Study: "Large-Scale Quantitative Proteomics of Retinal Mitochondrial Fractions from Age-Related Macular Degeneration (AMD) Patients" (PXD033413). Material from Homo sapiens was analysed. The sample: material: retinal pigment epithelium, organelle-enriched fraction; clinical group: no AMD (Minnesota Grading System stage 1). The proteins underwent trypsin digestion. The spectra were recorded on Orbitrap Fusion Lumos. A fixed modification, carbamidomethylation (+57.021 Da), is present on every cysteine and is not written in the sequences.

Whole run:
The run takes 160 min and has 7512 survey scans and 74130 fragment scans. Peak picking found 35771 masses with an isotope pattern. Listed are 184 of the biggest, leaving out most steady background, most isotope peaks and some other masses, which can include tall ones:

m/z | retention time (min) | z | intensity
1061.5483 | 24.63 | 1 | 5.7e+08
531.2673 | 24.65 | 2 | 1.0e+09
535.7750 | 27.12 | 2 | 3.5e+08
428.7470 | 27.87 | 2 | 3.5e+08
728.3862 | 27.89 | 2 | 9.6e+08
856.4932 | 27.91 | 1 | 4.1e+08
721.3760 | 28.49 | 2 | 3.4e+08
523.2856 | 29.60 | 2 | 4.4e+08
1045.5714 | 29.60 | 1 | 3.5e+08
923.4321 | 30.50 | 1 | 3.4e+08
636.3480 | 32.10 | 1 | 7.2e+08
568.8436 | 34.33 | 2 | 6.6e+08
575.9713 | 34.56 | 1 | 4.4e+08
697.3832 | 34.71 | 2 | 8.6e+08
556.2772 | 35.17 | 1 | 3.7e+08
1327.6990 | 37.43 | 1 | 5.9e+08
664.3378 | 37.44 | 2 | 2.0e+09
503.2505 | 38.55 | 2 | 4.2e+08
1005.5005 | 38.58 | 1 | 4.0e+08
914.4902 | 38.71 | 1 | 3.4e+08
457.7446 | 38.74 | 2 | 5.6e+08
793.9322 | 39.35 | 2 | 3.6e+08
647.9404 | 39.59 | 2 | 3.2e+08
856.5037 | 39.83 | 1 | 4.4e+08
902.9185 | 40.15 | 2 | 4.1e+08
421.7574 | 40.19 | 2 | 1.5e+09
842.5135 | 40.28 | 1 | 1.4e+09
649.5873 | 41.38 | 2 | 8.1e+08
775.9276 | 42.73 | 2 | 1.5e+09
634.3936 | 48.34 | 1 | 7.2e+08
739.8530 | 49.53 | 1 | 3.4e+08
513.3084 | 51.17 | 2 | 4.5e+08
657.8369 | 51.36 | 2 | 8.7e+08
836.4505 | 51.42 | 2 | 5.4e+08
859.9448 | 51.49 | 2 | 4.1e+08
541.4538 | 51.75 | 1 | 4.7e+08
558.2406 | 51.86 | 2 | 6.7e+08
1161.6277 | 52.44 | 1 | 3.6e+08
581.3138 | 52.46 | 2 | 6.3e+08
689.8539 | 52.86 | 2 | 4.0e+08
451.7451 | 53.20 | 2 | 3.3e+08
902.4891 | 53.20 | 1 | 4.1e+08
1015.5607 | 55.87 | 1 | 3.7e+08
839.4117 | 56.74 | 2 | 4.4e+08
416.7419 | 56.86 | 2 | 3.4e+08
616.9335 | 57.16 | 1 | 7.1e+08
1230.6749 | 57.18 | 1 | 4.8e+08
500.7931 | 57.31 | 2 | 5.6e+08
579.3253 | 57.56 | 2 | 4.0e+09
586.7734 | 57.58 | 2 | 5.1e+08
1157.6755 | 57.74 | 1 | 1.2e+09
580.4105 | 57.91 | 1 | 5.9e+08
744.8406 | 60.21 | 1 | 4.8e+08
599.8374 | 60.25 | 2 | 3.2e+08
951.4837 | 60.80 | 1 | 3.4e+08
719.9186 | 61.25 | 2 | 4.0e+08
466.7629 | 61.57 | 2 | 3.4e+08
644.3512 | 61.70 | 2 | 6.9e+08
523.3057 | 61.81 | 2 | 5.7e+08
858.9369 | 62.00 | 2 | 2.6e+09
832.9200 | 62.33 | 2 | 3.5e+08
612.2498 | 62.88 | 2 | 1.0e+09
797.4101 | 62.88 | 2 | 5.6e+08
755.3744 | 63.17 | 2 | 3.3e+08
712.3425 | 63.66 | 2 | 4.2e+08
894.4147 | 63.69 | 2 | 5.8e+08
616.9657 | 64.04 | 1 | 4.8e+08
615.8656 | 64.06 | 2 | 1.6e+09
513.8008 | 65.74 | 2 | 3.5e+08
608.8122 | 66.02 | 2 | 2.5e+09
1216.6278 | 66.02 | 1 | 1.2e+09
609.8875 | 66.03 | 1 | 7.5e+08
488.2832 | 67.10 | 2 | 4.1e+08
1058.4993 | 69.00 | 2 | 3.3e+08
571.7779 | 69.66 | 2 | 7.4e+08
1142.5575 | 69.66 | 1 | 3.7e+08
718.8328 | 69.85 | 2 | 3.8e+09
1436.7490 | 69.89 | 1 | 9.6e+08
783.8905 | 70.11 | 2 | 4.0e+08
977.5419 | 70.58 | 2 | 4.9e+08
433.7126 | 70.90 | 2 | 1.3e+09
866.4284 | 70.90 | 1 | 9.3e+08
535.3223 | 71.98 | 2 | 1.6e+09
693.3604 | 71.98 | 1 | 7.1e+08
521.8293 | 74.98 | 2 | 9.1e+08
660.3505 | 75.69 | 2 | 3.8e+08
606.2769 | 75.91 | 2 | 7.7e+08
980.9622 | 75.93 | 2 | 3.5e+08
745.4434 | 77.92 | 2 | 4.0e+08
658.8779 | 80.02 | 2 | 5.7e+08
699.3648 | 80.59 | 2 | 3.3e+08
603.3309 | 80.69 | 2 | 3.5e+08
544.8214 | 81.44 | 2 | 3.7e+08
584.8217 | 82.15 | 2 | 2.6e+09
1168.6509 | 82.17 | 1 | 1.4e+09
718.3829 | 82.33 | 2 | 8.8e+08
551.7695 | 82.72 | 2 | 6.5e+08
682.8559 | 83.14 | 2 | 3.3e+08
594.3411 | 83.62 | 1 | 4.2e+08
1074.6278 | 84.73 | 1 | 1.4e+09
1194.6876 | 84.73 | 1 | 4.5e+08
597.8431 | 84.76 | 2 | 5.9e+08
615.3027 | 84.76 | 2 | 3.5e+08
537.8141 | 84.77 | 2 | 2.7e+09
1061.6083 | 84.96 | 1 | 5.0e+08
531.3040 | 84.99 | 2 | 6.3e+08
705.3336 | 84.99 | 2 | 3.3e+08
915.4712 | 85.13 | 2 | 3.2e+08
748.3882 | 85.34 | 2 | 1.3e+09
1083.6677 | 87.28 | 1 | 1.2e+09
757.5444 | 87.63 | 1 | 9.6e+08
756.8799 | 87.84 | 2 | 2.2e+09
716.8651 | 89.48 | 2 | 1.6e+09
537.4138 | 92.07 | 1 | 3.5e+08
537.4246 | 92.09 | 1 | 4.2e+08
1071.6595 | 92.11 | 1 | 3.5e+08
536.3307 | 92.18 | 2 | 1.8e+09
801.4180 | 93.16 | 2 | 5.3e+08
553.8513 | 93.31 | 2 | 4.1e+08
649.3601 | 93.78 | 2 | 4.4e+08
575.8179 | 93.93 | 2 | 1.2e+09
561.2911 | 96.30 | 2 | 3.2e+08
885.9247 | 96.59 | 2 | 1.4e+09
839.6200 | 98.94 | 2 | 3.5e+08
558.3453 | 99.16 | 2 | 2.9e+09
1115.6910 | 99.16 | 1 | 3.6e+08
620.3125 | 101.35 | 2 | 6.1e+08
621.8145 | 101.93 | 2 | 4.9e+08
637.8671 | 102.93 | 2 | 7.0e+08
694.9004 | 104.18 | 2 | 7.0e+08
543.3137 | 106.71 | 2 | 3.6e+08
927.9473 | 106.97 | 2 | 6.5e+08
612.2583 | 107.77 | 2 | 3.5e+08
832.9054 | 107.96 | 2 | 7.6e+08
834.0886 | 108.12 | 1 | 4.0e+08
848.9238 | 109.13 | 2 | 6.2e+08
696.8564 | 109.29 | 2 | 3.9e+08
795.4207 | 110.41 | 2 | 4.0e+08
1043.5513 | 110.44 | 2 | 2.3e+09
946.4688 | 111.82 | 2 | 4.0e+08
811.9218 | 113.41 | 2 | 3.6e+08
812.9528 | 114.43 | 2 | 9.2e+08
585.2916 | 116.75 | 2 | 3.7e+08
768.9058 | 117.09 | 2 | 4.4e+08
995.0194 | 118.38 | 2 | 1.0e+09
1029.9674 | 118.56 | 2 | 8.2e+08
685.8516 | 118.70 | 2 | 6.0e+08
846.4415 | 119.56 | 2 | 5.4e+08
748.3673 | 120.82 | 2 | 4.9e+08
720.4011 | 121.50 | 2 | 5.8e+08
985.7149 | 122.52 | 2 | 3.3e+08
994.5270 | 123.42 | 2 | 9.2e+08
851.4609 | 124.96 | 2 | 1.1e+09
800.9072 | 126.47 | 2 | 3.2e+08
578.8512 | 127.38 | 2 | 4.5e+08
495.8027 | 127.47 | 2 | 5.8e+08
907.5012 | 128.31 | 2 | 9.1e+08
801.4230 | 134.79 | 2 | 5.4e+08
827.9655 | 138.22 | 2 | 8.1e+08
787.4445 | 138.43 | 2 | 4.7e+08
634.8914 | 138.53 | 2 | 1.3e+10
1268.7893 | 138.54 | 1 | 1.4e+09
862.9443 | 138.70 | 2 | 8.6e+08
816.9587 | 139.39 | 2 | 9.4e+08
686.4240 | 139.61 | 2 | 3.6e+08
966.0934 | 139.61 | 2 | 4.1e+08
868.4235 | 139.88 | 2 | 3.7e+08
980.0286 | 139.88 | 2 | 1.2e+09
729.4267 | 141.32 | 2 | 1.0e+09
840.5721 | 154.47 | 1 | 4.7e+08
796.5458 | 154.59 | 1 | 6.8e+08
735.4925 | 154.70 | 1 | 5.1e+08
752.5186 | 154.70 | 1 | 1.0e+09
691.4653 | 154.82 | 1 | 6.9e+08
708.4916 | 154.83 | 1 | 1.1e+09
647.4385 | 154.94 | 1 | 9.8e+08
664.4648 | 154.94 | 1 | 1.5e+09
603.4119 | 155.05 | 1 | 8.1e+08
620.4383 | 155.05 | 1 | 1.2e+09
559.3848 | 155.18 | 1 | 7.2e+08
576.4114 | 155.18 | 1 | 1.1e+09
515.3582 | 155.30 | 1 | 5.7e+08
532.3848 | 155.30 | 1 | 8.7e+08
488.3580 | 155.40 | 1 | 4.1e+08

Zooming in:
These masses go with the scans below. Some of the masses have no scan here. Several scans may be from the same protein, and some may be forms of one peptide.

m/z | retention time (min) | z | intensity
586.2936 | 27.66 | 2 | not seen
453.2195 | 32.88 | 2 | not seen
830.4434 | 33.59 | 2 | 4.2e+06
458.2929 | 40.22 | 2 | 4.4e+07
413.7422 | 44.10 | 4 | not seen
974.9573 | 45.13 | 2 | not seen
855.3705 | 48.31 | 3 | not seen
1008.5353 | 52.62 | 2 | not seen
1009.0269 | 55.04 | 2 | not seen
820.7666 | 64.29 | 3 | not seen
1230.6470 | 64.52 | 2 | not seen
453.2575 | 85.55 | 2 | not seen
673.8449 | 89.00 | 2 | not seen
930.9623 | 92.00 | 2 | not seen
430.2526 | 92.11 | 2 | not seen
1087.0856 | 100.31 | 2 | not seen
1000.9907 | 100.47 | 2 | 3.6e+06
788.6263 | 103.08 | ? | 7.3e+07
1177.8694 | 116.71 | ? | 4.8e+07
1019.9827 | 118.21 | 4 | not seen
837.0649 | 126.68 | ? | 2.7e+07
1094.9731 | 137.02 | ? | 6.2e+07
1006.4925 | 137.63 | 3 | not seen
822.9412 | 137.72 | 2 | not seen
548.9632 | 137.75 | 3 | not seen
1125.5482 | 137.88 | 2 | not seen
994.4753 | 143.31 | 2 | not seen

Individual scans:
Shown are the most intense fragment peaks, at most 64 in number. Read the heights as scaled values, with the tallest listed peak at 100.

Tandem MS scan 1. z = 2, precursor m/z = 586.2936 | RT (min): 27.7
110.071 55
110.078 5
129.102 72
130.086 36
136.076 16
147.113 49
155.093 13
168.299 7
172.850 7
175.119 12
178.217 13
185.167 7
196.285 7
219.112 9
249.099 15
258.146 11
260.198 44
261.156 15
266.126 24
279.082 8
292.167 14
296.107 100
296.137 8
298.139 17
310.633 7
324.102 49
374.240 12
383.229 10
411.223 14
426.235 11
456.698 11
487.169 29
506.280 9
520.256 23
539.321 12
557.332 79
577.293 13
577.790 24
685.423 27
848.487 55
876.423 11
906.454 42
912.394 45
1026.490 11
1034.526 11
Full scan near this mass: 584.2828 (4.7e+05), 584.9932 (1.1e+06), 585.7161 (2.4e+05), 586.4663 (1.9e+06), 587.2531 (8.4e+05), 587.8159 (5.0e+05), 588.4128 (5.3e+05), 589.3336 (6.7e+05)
Assignments: 147.113 (y1+); 260.198 (y2+); 557.332 (y5+); 685.423 (y6+); 848.487 (y7+); 506.280 (y8++); 324.102 (b2+); 487.169 (b3+); 912.394 (b7+); 456.698 (b7++); 129.102 (y1-H2O+); 130.086 (y1-NH3+); 539.321 (y5-H2O+); 296.107 (a2+); 577.293 (p-H2O++); 292.167 (int(YK)); 298.139 (int(PAE)); 411.223 (int(PAEI)); 426.235 (int(KPAE)); 136.076 (Y immonium)
Candidates:
1. CYYKPAEIK, 0.99
Protein: Phosphorylase b kinase regulatory subunit beta (PHKB, Q93100)

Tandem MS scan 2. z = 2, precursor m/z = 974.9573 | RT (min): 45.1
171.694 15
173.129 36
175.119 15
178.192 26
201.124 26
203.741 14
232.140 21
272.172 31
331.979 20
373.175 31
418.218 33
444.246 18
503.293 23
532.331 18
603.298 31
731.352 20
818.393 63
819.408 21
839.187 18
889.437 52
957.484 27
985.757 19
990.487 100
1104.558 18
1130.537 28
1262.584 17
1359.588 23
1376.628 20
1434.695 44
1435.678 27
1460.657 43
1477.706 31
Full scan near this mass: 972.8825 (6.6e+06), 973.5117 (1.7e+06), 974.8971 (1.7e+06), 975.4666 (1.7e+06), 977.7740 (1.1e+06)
Assignments: 175.119 (y1+); 232.140 (y2+); 418.218 (y3+); 603.298 (y5+); 731.352 (y6+); 818.393 (y7+); 889.437 (y8+); 990.487 (y9+); 1262.584 (y11+); 1376.628 (y12+); 1477.706 (y13+); 201.124 (b2+); 373.175 (b4+); 1130.537 (y10-NH3+); 1359.588 (y12-NH3+); 1460.657 (y13-NH3+); 173.129 (a2+)
Candidates:
1. SLDGVTNDR[Deamidated]TASQGQWGR, 0.90
Protein: 7-dehydrocholesterol reductase (DHCR7, Q9UBM7)

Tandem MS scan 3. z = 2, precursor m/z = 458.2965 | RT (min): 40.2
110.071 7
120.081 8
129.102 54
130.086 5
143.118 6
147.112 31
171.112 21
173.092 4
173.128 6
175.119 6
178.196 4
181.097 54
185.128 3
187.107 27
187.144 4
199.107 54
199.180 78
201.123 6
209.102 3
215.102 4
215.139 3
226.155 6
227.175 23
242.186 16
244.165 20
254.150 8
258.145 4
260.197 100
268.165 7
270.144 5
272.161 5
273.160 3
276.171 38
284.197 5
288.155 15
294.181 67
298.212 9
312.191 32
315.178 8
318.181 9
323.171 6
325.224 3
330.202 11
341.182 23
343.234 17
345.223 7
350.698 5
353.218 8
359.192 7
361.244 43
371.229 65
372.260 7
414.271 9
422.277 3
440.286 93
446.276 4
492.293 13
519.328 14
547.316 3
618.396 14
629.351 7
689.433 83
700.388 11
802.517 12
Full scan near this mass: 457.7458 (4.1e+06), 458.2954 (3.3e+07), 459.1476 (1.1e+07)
Assignments: 147.112 (y1+); 260.197 (y2+); 361.244 (y3+); 227.175 (b2+); 129.102 (y1-H2O+); 130.086 (y1-NH3+); 242.186 (y2-H2O+); 343.234 (y3-H2O+); 199.180 (a2+)
Candidates:
1. IIVTQTIK, 0.60
Protein: Probable ATP-dependent RNA helicase DDX60 (DDX60, Q8IY21), if the peptide is right
Another precursor seems to contribute: IIAVFKPK, charge 2, m/z 458.30; its peaks: 244.165 (y2+); 298.212 (b3+); 372.260 (y3+); 519.328 (y4+); 618.396 (y5+); 689.433 (y6+); 802.517 (y7+)

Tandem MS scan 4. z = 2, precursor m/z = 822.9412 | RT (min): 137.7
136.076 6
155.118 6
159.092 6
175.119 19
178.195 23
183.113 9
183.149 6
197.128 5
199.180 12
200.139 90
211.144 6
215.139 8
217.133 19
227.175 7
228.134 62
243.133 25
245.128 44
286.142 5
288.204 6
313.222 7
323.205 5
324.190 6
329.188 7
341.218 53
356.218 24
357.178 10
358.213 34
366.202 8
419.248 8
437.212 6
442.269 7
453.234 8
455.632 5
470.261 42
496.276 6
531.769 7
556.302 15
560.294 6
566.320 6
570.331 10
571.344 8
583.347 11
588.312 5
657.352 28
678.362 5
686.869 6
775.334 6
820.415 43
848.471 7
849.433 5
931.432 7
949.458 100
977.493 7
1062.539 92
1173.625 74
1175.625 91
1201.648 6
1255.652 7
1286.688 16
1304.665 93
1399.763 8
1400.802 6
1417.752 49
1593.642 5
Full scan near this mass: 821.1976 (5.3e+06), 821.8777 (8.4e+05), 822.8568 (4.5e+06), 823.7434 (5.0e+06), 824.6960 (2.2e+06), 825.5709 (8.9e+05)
Assignments: 175.119 (y1+); 288.204 (y2+); 419.248 (y3+); 556.302 (y4+); 657.352 (y5+); 820.415 (y6+); 949.458 (y7+); 1062.539 (y8+); 531.769 (y8++); 1175.625 (y9+); 588.312 (y9++); 1304.665 (y10+); 1417.752 (y11+); 228.134 (b2+); 341.218 (b3+); 470.261 (b4+); 583.347 (b5+); 323.205 (b3-H2O+); 324.190 (b3-NH3+); 453.234 (b4-NH3+); 566.320 (b5-NH3+); 200.139 (a2+); 313.222 (a3+); 442.269 (a4+); 199.180 (int(LL-CO)); 215.139 (int(LE-CO)); 227.175 (int(LL)); 243.133 (int(LE)); 356.218 (int(LLE)); 136.076 (Y immonium)
Candidates:
1. NLLELIEYTHMLR, 0.99
Protein: V-type proton ATPase 116 kDa subunit a 2 (ATP6V0A2, Q9Y487)

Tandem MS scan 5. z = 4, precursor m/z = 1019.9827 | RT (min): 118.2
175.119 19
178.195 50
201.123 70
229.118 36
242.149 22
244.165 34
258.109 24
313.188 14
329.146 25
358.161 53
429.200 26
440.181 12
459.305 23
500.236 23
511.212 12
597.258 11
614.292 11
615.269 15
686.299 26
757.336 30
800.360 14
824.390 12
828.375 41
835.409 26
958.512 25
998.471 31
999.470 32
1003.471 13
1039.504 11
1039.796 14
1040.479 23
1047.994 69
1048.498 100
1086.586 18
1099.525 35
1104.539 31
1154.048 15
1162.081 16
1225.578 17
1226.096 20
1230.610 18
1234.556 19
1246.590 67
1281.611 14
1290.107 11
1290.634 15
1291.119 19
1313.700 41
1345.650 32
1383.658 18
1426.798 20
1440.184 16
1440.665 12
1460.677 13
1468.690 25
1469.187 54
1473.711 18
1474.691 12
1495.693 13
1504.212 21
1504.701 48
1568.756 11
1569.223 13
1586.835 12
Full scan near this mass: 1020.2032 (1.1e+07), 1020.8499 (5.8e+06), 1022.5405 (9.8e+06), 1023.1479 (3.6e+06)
Assignments: none
Candidates: unassigned
Part of the spectrum fits: DLEAADAAALQAGNGEEEILPHCNLQVFTYTCDVGKR, charge 4, m/z 1019.73; its peaks: 175.119 (y1+); 229.118 (b2+); 358.161 (b3+); 429.200 (b4+); 459.305 (y4+); 500.236 (b5+); 686.299 (b7+); 757.336 (b8+); 828.375 (b9+); 835.409 (y7+); 998.471 (y8+); 1099.525 (y9+); 1246.590 (y10+); 1345.650 (y11+); 1473.711 (y12+)

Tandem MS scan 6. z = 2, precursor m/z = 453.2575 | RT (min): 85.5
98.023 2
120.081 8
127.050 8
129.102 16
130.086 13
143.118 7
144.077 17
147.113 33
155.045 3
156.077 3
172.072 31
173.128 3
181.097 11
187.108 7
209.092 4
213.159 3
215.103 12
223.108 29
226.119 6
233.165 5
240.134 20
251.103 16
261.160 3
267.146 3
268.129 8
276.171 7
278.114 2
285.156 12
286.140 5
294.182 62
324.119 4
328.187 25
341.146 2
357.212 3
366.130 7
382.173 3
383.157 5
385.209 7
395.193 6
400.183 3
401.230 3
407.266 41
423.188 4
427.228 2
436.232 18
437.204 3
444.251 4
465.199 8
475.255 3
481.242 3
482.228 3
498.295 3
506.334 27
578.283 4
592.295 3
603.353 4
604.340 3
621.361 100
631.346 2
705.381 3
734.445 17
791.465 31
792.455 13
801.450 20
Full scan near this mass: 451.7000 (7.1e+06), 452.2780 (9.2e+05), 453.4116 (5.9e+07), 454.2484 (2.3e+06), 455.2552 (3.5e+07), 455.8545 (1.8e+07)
Assignments: 147.113 (y1+); 294.182 (y2+); 407.266 (y3+); 506.334 (y4+); 621.361 (y5+); 734.445 (y6+); 791.465 (y7+); 172.072 (b2+); 285.156 (b3+); 400.183 (b4+); 129.102 (y1-H2O+); 130.086 (y1-NH3+); 276.171 (y2-H2O+); 603.353 (y5-H2O+); 604.340 (y5-NH3+); 155.045 (b2-NH3+); 267.146 (b3-H2O+); 268.129 (b3-NH3+); 382.173 (b4-H2O+); 383.157 (b4-NH3+); 481.242 (b5-H2O+); 482.228 (b5-NH3+); 144.077 (a2+); 444.251 (p-H2O++); 187.108 (int(DV-CO)); 213.159 (int(VL)); 215.103 (int(DV)); 233.165 (int(LF-CO)); 261.160 (int(LF)); 286.140 (int(GLD)); 328.187 (int(LDV)); 385.209 (int(GLDV)); 475.255 (int(DVLF)); 120.081 (F immonium)
Candidates:
1. NGLDVLFK, 0.99
Protein: Mitochondrial 2-oxoglutarate/malate carrier protein (SLC25A11, Q02978)

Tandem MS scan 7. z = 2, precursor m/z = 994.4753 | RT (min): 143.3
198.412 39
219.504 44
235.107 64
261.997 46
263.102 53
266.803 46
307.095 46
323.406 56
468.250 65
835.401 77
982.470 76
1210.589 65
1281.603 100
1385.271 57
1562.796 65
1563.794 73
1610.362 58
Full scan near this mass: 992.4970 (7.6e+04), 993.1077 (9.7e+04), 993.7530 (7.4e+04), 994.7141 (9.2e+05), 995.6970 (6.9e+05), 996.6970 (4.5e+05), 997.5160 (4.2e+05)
Assignments: 835.401 (y7+); 982.470 (y8+); 1210.589 (y10+); 1281.603 (y11+); 1562.796 (y14+); 263.102 (b2+); 235.107 (a2+); 468.250 (int(PAIAD)); 1563.794 (y14+ M+1)
Candidates:
1. DFYPAIADLFAESLQCK, 0.90
Protein: Endoplasmic reticulum protein SC65 (P3H4, Q92791)

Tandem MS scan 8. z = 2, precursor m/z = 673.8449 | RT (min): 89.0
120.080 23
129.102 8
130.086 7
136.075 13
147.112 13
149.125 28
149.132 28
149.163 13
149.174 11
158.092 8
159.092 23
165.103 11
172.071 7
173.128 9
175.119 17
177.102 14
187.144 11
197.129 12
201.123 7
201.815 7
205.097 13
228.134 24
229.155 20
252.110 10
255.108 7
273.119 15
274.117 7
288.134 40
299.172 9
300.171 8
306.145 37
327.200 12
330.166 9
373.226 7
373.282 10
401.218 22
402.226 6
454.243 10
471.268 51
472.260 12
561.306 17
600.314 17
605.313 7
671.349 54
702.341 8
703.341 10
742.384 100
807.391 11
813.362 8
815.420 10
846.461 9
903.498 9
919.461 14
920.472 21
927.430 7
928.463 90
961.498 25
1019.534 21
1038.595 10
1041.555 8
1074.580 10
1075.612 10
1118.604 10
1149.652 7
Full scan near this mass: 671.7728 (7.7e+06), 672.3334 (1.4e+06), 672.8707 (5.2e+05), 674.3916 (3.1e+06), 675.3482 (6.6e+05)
Assignments: 175.119 (y1+); 471.268 (y5+); 600.314 (y6+); 671.349 (y7+); 742.384 (y8+); 928.463 (y9+); 1041.555 (y10+); 205.097 (b2+); 306.145 (b3+); 605.313 (b5+); 158.092 (y1-NH3+); 454.243 (y5-NH3+); 288.134 (b3-H2O+); 401.218 (b4-H2O+); 177.102 (a2+); 300.171 (int(LW)); 120.080 (F immonium); 159.092 (W immonium)
Candidates:
1. GFTLWAAEPGAAR, 0.99
Protein: Alpha-1-syntrophin (SNTA1, Q13424)

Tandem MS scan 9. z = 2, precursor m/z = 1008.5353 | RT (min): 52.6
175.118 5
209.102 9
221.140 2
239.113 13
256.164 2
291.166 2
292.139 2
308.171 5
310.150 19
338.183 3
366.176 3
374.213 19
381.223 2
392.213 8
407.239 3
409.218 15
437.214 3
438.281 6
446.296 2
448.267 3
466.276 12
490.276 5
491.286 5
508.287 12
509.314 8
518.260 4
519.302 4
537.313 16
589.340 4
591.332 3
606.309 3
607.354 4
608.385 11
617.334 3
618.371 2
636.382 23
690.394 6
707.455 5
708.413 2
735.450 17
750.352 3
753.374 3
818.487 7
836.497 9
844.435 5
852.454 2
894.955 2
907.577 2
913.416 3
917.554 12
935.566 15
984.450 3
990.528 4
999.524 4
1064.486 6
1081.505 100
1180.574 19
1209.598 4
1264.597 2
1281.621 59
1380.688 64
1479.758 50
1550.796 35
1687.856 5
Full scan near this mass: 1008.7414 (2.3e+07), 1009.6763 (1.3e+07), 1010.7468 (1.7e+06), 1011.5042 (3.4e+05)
Assignments: 175.118 (y1+); 374.213 (y3+); 750.352 (y6+); 913.416 (y7+); 984.450 (y8+); 1081.505 (y9+); 1180.574 (y10+); 1281.621 (y11+); 1380.688 (y12+); 1479.758 (y13+); 1550.796 (y14+); 1687.856 (y15+); 844.435 (y15++); 894.955 (y16++); 466.276 (b4+); 537.313 (b5+); 636.382 (b6+); 735.450 (b7+); 836.497 (b8+); 935.566 (b9+); 1064.486 (y9-NH3+); 1264.597 (y11-NH3+); 448.267 (b4-H2O+); 519.302 (b5-H2O+); 618.371 (b6-H2O+); 818.487 (b8-H2O+); 917.554 (b9-H2O+); 438.281 (a4+); 608.385 (a6+); 707.455 (a7+); 907.577 (a9+); 999.524 (p-H2O++); 209.102 (int(HA)); 239.113 (int(TH)); 292.139 (int(THA-H2O)); 308.171 (int(HAV)); 310.150 (int(THA)); 338.183 (int(VTH)); 407.239 (int(HAVV)); 409.218 (int(VTHA))
Candidates:
1. KVTHAVVTVPAYFNDAQR, 0.99
Protein: Endoplasmic reticulum chaperone BiP (HSPA5, P11021)

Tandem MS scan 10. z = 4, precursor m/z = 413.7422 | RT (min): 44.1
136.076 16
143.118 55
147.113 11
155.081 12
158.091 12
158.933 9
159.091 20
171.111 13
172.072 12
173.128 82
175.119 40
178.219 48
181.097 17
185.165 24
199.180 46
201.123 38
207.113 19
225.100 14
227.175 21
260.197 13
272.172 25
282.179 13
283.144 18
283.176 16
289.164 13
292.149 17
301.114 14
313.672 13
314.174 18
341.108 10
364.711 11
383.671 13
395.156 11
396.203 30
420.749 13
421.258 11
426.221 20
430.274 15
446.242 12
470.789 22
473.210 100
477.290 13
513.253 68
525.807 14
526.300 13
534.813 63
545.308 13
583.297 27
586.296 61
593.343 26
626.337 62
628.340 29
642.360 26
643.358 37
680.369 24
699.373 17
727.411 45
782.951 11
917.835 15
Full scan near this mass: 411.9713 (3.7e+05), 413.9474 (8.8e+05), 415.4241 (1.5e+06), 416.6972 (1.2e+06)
Assignments: 147.113 (y1+); 628.340 (y5+); 727.411 (y6+); 420.749 (y7++); 477.290 (y8++); 473.210 (b4+); 586.296 (b5+); 699.373 (b6+); 680.369 (b12-H2O++)
Candidates:
1. RNSDLLLLVDTHKK, 0.99
Protein: Protein GOLM2 (GOLM2, Q6P4E1)

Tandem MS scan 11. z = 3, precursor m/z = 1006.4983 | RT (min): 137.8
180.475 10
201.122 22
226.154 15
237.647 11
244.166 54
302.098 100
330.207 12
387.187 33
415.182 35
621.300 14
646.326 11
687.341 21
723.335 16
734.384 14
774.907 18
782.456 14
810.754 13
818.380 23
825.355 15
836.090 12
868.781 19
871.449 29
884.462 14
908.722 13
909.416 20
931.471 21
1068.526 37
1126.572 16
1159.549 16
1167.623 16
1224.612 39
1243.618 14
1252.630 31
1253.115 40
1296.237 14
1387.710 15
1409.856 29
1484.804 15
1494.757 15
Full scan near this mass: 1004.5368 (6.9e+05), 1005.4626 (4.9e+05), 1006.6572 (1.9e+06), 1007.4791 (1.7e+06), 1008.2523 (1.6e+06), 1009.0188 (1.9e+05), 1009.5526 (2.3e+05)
Assignments: 244.166 (y2+); 687.341 (y5+); 818.380 (y6+); 931.471 (y7+); 1068.526 (y8+); 1494.757 (y12+); 1252.630 (y21++); 302.098 (b3+); 415.182 (b4+); 226.154 (y2-H2O+); 1243.618 (y21-H2O++); 387.187 (a4+); 201.122 (int(VT))
Candidates:
1. ADDIVGPVTHEIFENNVVHLMWQEPK, 0.90
Protein: Insulin receptor (INSR, P06213)

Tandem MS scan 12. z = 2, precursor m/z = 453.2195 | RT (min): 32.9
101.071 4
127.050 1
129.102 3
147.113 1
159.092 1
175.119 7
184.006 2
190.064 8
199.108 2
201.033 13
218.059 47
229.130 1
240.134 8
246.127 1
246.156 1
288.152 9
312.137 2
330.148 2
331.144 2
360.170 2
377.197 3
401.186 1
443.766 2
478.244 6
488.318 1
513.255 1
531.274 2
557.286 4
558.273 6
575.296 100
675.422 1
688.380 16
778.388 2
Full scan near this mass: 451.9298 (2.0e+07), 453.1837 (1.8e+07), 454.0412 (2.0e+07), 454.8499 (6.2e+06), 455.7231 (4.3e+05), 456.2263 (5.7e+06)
Assignments: 175.119 (y1+); 246.156 (y2+); 377.197 (y3+); 478.244 (y4+); 575.296 (y5+); 288.152 (y5++); 688.380 (y6+); 218.059 (b2+); 331.144 (b3+); 229.130 (y2-NH3+); 360.170 (y3-NH3+); 557.286 (y5-H2O+); 558.273 (y5-NH3+); 190.064 (a2+); 199.108 (int(PT)); 312.137 (int(PTM-H2O)); 330.148 (int(PTM)); 401.186 (int(PTMA))
Candidates:
1. GCIPTMAR, 0.99
Protein: Mitochondrial 2-oxoglutarate/malate carrier protein (SLC25A11, Q02978)

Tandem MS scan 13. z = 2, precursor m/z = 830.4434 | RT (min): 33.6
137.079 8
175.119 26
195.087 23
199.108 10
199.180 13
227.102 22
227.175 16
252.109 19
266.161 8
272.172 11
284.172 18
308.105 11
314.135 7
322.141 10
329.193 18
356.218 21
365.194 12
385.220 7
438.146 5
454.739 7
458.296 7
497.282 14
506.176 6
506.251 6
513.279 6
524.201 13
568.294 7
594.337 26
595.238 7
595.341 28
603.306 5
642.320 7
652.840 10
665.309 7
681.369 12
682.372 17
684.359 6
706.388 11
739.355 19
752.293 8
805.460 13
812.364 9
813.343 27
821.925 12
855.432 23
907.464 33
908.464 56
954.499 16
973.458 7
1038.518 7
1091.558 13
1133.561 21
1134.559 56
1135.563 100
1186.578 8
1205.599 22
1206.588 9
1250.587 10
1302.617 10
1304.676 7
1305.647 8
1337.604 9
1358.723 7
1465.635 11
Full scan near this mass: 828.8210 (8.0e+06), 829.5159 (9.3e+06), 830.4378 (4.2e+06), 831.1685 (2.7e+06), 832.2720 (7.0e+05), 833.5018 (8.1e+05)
Assignments: 284.172 (y2+); 385.220 (y3+); 513.279 (y5+); 642.320 (y6+); 855.432 (y8+); 954.499 (y9+); 1091.558 (y10+); 1205.599 (y11+); 603.306 (y11++); 1304.676 (y12+); 652.840 (y12++); 227.175 (b2+); 356.218 (b3+); 706.388 (b6+); 805.460 (b7+); 266.161 (y2-H2O+); 199.180 (a2+); 821.925 (p-NH3++)
Candidates:
1. ILEVNHVNVEGATHK, 0.99
Protein: Sorting nexin-27 (SNX27, Q96L92)
Another precursor seems to contribute: TGYSDPEPESPPAPGR, charge 2, m/z 828.88; its peaks: 175.119 (y1+); 322.141 (b3+); 329.193 (y3+); 497.282 (y5+); 524.201 (b5+); 594.337 (y6+); 681.369 (y7+); 907.464 (y9+); 1133.561 (y11+)

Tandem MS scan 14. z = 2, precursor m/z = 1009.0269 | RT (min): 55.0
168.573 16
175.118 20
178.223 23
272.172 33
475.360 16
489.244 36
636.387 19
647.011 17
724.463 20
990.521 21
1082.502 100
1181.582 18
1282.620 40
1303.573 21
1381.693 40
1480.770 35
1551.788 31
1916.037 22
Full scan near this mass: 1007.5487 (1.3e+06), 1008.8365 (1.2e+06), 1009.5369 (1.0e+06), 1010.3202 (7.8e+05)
Against scan 9, this peptide measures about 0.98 Da heavier. The peaks in common include that scan's b6+ and y1+. Shifted by that mass: that scan's y9+ to 1082.502, y10+ to 1181.582, y11+ to 1282.620, y12+ to 1381.693, y13+ to 1480.770.
Assignments: 175.118 (y1+); 489.244 (y4+); 1082.502 (y9+); 1181.582 (y10+); 1282.620 (y11+); 1381.693 (y12+); 1480.770 (y13+); 1551.788 (y14+); 636.387 (b6+)
Candidates:
1. KVTHAVVTVPAYFN[Deamidated]DAQR, 0.90
Protein: Endoplasmic reticulum chaperone BiP (HSPA5, P11021)

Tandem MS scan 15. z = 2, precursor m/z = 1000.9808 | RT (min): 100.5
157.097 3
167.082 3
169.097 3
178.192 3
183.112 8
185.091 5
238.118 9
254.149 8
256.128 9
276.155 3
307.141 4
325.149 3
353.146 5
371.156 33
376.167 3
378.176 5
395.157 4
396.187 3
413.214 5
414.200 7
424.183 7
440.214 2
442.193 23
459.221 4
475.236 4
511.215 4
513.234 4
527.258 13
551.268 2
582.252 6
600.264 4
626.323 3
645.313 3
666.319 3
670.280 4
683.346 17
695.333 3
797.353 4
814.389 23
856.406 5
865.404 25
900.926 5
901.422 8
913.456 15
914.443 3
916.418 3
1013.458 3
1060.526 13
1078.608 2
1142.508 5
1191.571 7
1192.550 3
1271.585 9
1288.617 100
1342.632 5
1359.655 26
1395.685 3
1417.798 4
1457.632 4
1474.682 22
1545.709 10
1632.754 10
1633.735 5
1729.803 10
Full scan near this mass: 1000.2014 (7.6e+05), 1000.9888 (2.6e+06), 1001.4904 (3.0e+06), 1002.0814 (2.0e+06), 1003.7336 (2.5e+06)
Assignments: 276.155 (y2+); 413.214 (y3+); 527.258 (y4+); 626.323 (y5+); 683.346 (y6+); 814.389 (y7+); 913.456 (y8+); 1060.526 (y9+); 1191.571 (y10+); 1288.617 (y11+); 1359.655 (y12+); 1545.709 (y14+); 1632.754 (y15+); 1729.803 (y16+); 865.404 (y16++); 900.926 (y17++); 396.187 (y3-NH3+); 666.319 (y6-NH3+); 797.353 (y7-NH3+); 1271.585 (y11-NH3+); 1342.632 (y12-NH3+); 856.406 (y16-H2O++); 183.112 (b2-H2O+); 254.149 (b3-H2O+); 695.333 (b8-H2O+); 157.097 (int(GV)); 167.082 (int(PS-H2O)); 169.097 (int(AP)); 185.091 (int(PS)); 238.118 (int(SAP-H2O)); 256.128 (int(SAP)); 371.156 (int(PSAD)); 376.167 (int(PMF)); 442.193 (int(PSADA)); 475.236 (int(PMFV)); 901.422 (y17++ M+1)
Candidates:
1. ISAPSADAPMFVMGVNHEK, 0.99
Protein: Glyceraldehyde-3-phosphate dehydrogenase (GAPDH, P04406)

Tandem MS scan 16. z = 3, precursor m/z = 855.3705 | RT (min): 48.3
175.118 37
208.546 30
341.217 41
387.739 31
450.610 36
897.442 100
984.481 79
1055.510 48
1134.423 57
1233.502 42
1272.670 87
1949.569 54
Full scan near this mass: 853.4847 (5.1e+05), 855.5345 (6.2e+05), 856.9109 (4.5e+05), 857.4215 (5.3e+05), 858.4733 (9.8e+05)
Assignments: 175.118 (y1+); 897.442 (y8+); 984.481 (y9+); 1055.510 (y10+); 1134.423 (b10+); 1233.502 (b11+)
Candidates:
1. EAYHEGECSAVFEASGTTTQAYR, 0.90
Protein: E3 ubiquitin-protein ligase parkin (PRKN, O60260)

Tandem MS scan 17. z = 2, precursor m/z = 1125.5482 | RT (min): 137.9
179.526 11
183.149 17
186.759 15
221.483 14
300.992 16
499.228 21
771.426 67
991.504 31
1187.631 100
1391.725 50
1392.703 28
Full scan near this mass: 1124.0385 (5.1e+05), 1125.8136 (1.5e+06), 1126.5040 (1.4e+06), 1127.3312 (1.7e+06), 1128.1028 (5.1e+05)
Assignments: 771.426 (y7+); 991.504 (y9+); 1187.631 (y11+); 1391.725 (y13+)
Candidates:
1. SCPLCQLGFPVGYPDDALIK, 0.60
Protein: TANK-binding kinase 1-binding protein 1 (TBKBP1, A7MCY6), if the peptide is right

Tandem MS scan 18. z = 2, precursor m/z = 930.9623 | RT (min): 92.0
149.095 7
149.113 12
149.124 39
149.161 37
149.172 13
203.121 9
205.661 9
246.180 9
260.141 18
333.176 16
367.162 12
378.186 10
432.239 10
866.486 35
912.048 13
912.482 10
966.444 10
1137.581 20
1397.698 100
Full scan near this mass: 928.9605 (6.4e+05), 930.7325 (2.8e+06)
Assignments: 333.176 (y3+); 432.239 (y4+); 1137.581 (y10+); 1397.698 (y12+)
Candidates:
1. FGMKPYTSFQELVGEK, 0.90
Protein: Prostaglandin G/H synthase 1 (PTGS1, P23219)

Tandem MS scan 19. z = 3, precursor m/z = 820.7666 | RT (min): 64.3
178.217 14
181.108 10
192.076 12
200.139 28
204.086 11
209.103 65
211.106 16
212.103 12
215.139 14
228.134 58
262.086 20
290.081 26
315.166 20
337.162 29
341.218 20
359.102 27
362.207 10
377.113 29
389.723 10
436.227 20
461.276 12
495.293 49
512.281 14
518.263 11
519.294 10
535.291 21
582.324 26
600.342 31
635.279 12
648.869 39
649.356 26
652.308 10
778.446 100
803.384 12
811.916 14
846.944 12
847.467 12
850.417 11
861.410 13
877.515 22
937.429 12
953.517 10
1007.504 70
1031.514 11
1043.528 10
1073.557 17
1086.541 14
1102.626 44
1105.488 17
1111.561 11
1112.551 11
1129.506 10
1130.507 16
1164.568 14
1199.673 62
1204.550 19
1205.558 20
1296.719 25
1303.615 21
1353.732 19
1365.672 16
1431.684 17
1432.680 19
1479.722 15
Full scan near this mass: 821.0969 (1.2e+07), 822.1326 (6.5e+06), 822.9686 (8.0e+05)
Assignments: 341.218 (y3+); 495.293 (y5+); 582.324 (y6+); 778.446 (y8+); 389.723 (y8++); 877.515 (y9+); 1102.626 (y11+); 1199.673 (y12+); 600.342 (y12++); 1296.719 (y13+); 648.869 (y13++); 228.134 (b2+); 315.166 (b3+); 1164.568 (b12+); 211.106 (b2-NH3+); 200.139 (a2+); 212.103 (int(PN)); 519.294 (int(PPPQV)); 535.291 (int(PVSPGP))
Candidates:
1. NLSPTPASPNQGPPPQVPVSPGPPK, 0.99
Protein: Endoplasmic reticulum junction formation protein lunapark (LNPK, Q9C0E8)
Another precursor seems to contribute: AHQVVEDGYEFFAK, charge 2, m/z 820.39; its peaks: 209.103 (b2+); 337.162 (b3+); 436.227 (b4+); 861.410 (y7+); 1105.488 (y9+); 1204.550 (y10+); 1303.615 (y11+); 1431.684 (y12+)

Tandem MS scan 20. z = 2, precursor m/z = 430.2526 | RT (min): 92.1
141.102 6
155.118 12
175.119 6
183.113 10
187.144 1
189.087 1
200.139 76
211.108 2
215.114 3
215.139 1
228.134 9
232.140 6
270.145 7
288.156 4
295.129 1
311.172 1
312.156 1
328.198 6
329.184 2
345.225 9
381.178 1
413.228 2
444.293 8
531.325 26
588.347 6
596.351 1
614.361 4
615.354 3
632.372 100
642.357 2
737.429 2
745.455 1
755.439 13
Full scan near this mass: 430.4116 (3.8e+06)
Assignments: none
Candidates: not identified

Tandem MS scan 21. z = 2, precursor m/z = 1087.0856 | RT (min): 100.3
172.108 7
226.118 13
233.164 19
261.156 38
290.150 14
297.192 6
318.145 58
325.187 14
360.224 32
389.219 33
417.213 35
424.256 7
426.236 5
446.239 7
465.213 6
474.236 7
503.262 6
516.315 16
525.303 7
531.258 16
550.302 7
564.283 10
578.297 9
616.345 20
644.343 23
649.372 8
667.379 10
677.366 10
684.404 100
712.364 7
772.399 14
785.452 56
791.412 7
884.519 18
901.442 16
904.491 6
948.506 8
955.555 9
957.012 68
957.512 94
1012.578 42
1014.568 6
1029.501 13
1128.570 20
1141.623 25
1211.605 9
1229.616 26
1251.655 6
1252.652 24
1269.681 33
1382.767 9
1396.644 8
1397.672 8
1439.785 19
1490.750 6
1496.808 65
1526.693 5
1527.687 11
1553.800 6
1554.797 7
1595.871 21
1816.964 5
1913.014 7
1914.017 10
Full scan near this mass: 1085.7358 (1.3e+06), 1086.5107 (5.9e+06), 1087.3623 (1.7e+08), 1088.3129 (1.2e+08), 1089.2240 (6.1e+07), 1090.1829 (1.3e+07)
Assignments: 360.224 (y3+); 516.315 (y5+); 684.404 (y7+); 785.452 (y8+); 884.519 (y9+); 955.555 (y10+); 1012.578 (y11+); 1141.623 (y12+); 1269.681 (y13+); 1382.767 (y14+); 1439.785 (y15+); 1496.808 (y16+); 1595.871 (y17+); 957.012 (y20++); 261.156 (b2+); 578.297 (b5+); 677.366 (b6+); 791.412 (b8+); 904.491 (b9+); 1913.014 (b20+); 667.379 (y7-NH3+); 1252.652 (y13-NH3+); 233.164 (a2+); 550.302 (a5+); 649.372 (a6+); 226.118 (int(PAG)); 318.145 (int(PGY)); 325.187 (int(PAGV)); 417.213 (int(PGYV)); 424.256 (int(PAGVV)); 474.236 (int(PGYVG)); 531.258 (int(PGYVGG)); 957.512 (y20++ M+1); 1914.017 (b20+ M+1)
Candidates:
1. FLPGYVGGIQEGAVTPAGVVNK, 0.99
Protein: 7-dehydrocholesterol reductase (DHCR7, Q9UBM7)

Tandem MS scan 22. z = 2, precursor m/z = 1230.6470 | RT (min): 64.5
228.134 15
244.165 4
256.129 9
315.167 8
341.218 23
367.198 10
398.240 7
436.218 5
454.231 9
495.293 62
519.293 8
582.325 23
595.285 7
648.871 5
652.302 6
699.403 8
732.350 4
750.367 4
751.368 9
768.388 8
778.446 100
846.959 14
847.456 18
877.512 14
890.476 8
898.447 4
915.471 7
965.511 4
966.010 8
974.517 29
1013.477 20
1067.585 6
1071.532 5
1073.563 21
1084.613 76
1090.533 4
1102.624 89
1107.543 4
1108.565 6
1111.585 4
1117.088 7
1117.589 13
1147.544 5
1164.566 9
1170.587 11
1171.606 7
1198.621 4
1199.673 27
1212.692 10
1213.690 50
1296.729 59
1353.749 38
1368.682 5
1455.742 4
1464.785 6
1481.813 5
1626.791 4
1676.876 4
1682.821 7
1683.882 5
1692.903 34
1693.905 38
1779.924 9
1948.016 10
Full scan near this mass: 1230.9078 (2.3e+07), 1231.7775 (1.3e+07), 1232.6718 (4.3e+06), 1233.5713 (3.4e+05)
Same neutral mass as scan 19, in a different charge state and at about the same time. Shared peaks include that scan's y5+, y6+, y8+, y9+, y11+, y12+, y13+ and y13++.
Assignments: 244.165 (y2+); 341.218 (y3+); 398.240 (y4+); 495.293 (y5+); 582.325 (y6+); 778.446 (y8+); 877.512 (y9+); 1102.624 (y11+); 1199.673 (y12+); 1296.729 (y13+); 648.871 (y13++); 1353.749 (y14+); 1481.813 (y15+); 1692.903 (y17+); 846.959 (y17++); 890.476 (y18++); 1948.016 (y20+); 974.517 (y20++); 1073.563 (y22++); 1117.088 (y23++); 228.134 (b2+); 315.167 (b3+); 768.388 (b8+); 1107.543 (b11+); 1164.566 (b12+); 1779.924 (b18+); 1084.613 (y11-H2O+); 1464.785 (y15-NH3+); 965.511 (y20-H2O++); 966.010 (y20-NH3++); 1108.565 (y23-NH3++); 751.368 (b8-NH3+); 1147.544 (b12-NH3+); 256.129 (int(PAS)); 367.198 (int(PTPA)); 454.231 (int(PTPAS)); 519.293 (int(PPPQV)); 595.285 (int(PASPNQ)); 847.456 (y17++ M+1); 1117.589 (y23++ M+1); 1693.905 (y17+ M+1)
Candidates:
1. NLSPTPASPNQGPPPQVPVSPGPPK, 0.99
Protein: Endoplasmic reticulum junction formation protein lunapark (LNPK, Q9C0E8)

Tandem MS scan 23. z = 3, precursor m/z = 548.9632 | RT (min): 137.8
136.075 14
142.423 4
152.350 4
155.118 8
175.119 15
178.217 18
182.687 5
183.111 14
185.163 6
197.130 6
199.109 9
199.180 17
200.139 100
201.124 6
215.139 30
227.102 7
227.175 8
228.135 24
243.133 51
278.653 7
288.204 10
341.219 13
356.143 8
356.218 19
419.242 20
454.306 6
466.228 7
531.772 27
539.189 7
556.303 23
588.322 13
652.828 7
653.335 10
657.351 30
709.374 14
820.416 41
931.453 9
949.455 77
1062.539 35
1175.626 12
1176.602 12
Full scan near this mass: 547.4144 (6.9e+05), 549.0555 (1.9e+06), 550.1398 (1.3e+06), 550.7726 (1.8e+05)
Same neutral mass as scan 4, at another charge and at about the same time. The peaks in common include that scan's y4+, y5+, y6+, y7+, y8+, y8++, y9+ and y9++.
Assignments: 175.119 (y1+); 288.204 (y2+); 419.242 (y3+); 556.303 (y4+); 278.653 (y4++); 657.351 (y5+); 820.416 (y6+); 949.455 (y7+); 1062.539 (y8+); 531.772 (y8++); 1175.626 (y9+); 588.322 (y9++); 709.374 (y11++); 228.135 (b2+); 341.219 (b3+); 931.453 (y7-H2O+); 466.228 (y7-H2O++); 200.139 (a2+); 199.180 (int(LL-CO)); 215.139 (int(LE-CO)); 227.175 (int(LL)); 243.133 (int(LE)); 356.218 (int(LLE)); 136.075 (Y immonium)
Candidates:
1. NLLELIEYTHMLR, 0.99
Protein: V-type proton ATPase 116 kDa subunit a 2 (ATP6V0A2, Q9Y487)

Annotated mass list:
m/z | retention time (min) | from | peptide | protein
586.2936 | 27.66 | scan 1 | CYYKPAEIK | PHKB
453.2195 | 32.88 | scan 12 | GCIPTMAR | SLC25A11
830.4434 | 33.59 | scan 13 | ILEVNHVNVEGATHK | SNX27
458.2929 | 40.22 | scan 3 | IIVTQTIK (uncertain) | DDX60, if the peptide is right
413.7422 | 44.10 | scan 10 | RNSDLLLLVDTHKK | GOLM2
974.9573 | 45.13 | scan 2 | SLDGVTNDR[Deamidated]TASQGQWGR | DHCR7
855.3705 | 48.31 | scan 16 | EAYHEGECSAVFEASGTTTQAYR | PRKN
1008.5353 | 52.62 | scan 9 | KVTHAVVTVPAYFNDAQR | HSPA5
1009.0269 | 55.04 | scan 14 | KVTHAVVTVPAYFN[Deamidated]DAQR | HSPA5
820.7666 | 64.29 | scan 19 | NLSPTPASPNQGPPPQVPVSPGPPK | LNPK
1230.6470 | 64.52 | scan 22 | NLSPTPASPNQGPPPQVPVSPGPPK | LNPK
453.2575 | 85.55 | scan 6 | NGLDVLFK | SLC25A11
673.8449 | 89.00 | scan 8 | GFTLWAAEPGAAR | SNTA1
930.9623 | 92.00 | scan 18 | FGMKPYTSFQELVGEK | PTGS1
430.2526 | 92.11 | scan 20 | unassigned | -
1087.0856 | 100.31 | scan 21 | FLPGYVGGIQEGAVTPAGVVNK | DHCR7
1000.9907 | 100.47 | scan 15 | ISAPSADAPMFVMGVNHEK | GAPDH
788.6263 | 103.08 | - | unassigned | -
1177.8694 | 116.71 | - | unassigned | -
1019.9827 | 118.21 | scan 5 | unassigned | -
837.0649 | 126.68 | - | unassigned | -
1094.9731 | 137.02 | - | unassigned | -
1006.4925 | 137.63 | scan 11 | ADDIVGPVTHEIFENNVVHLMWQEPK | INSR
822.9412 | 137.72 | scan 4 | NLLELIEYTHMLR | ATP6V0A2
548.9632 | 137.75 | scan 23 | NLLELIEYTHMLR | ATP6V0A2
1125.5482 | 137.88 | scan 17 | SCPLCQLGFPVGYPDDALIK (uncertain) | TBKBP1, if the peptide is right
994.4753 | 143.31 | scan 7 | DFYPAIADLFAESLQCK | P3H4

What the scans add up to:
- Scans 2 and 21: 2 peptides of 7-dehydrocholesterol reductase (DHCR7, Q9UBM7). These scans cover residues 14-31 and 121-142 of its 475 residues.
- Scans 6 and 12: 2 peptides of Mitochondrial 2-oxoglutarate/malate carrier protein (SLC25A11, Q02978). These scans cover residues 183-190 and 261-268 of its 314 residues.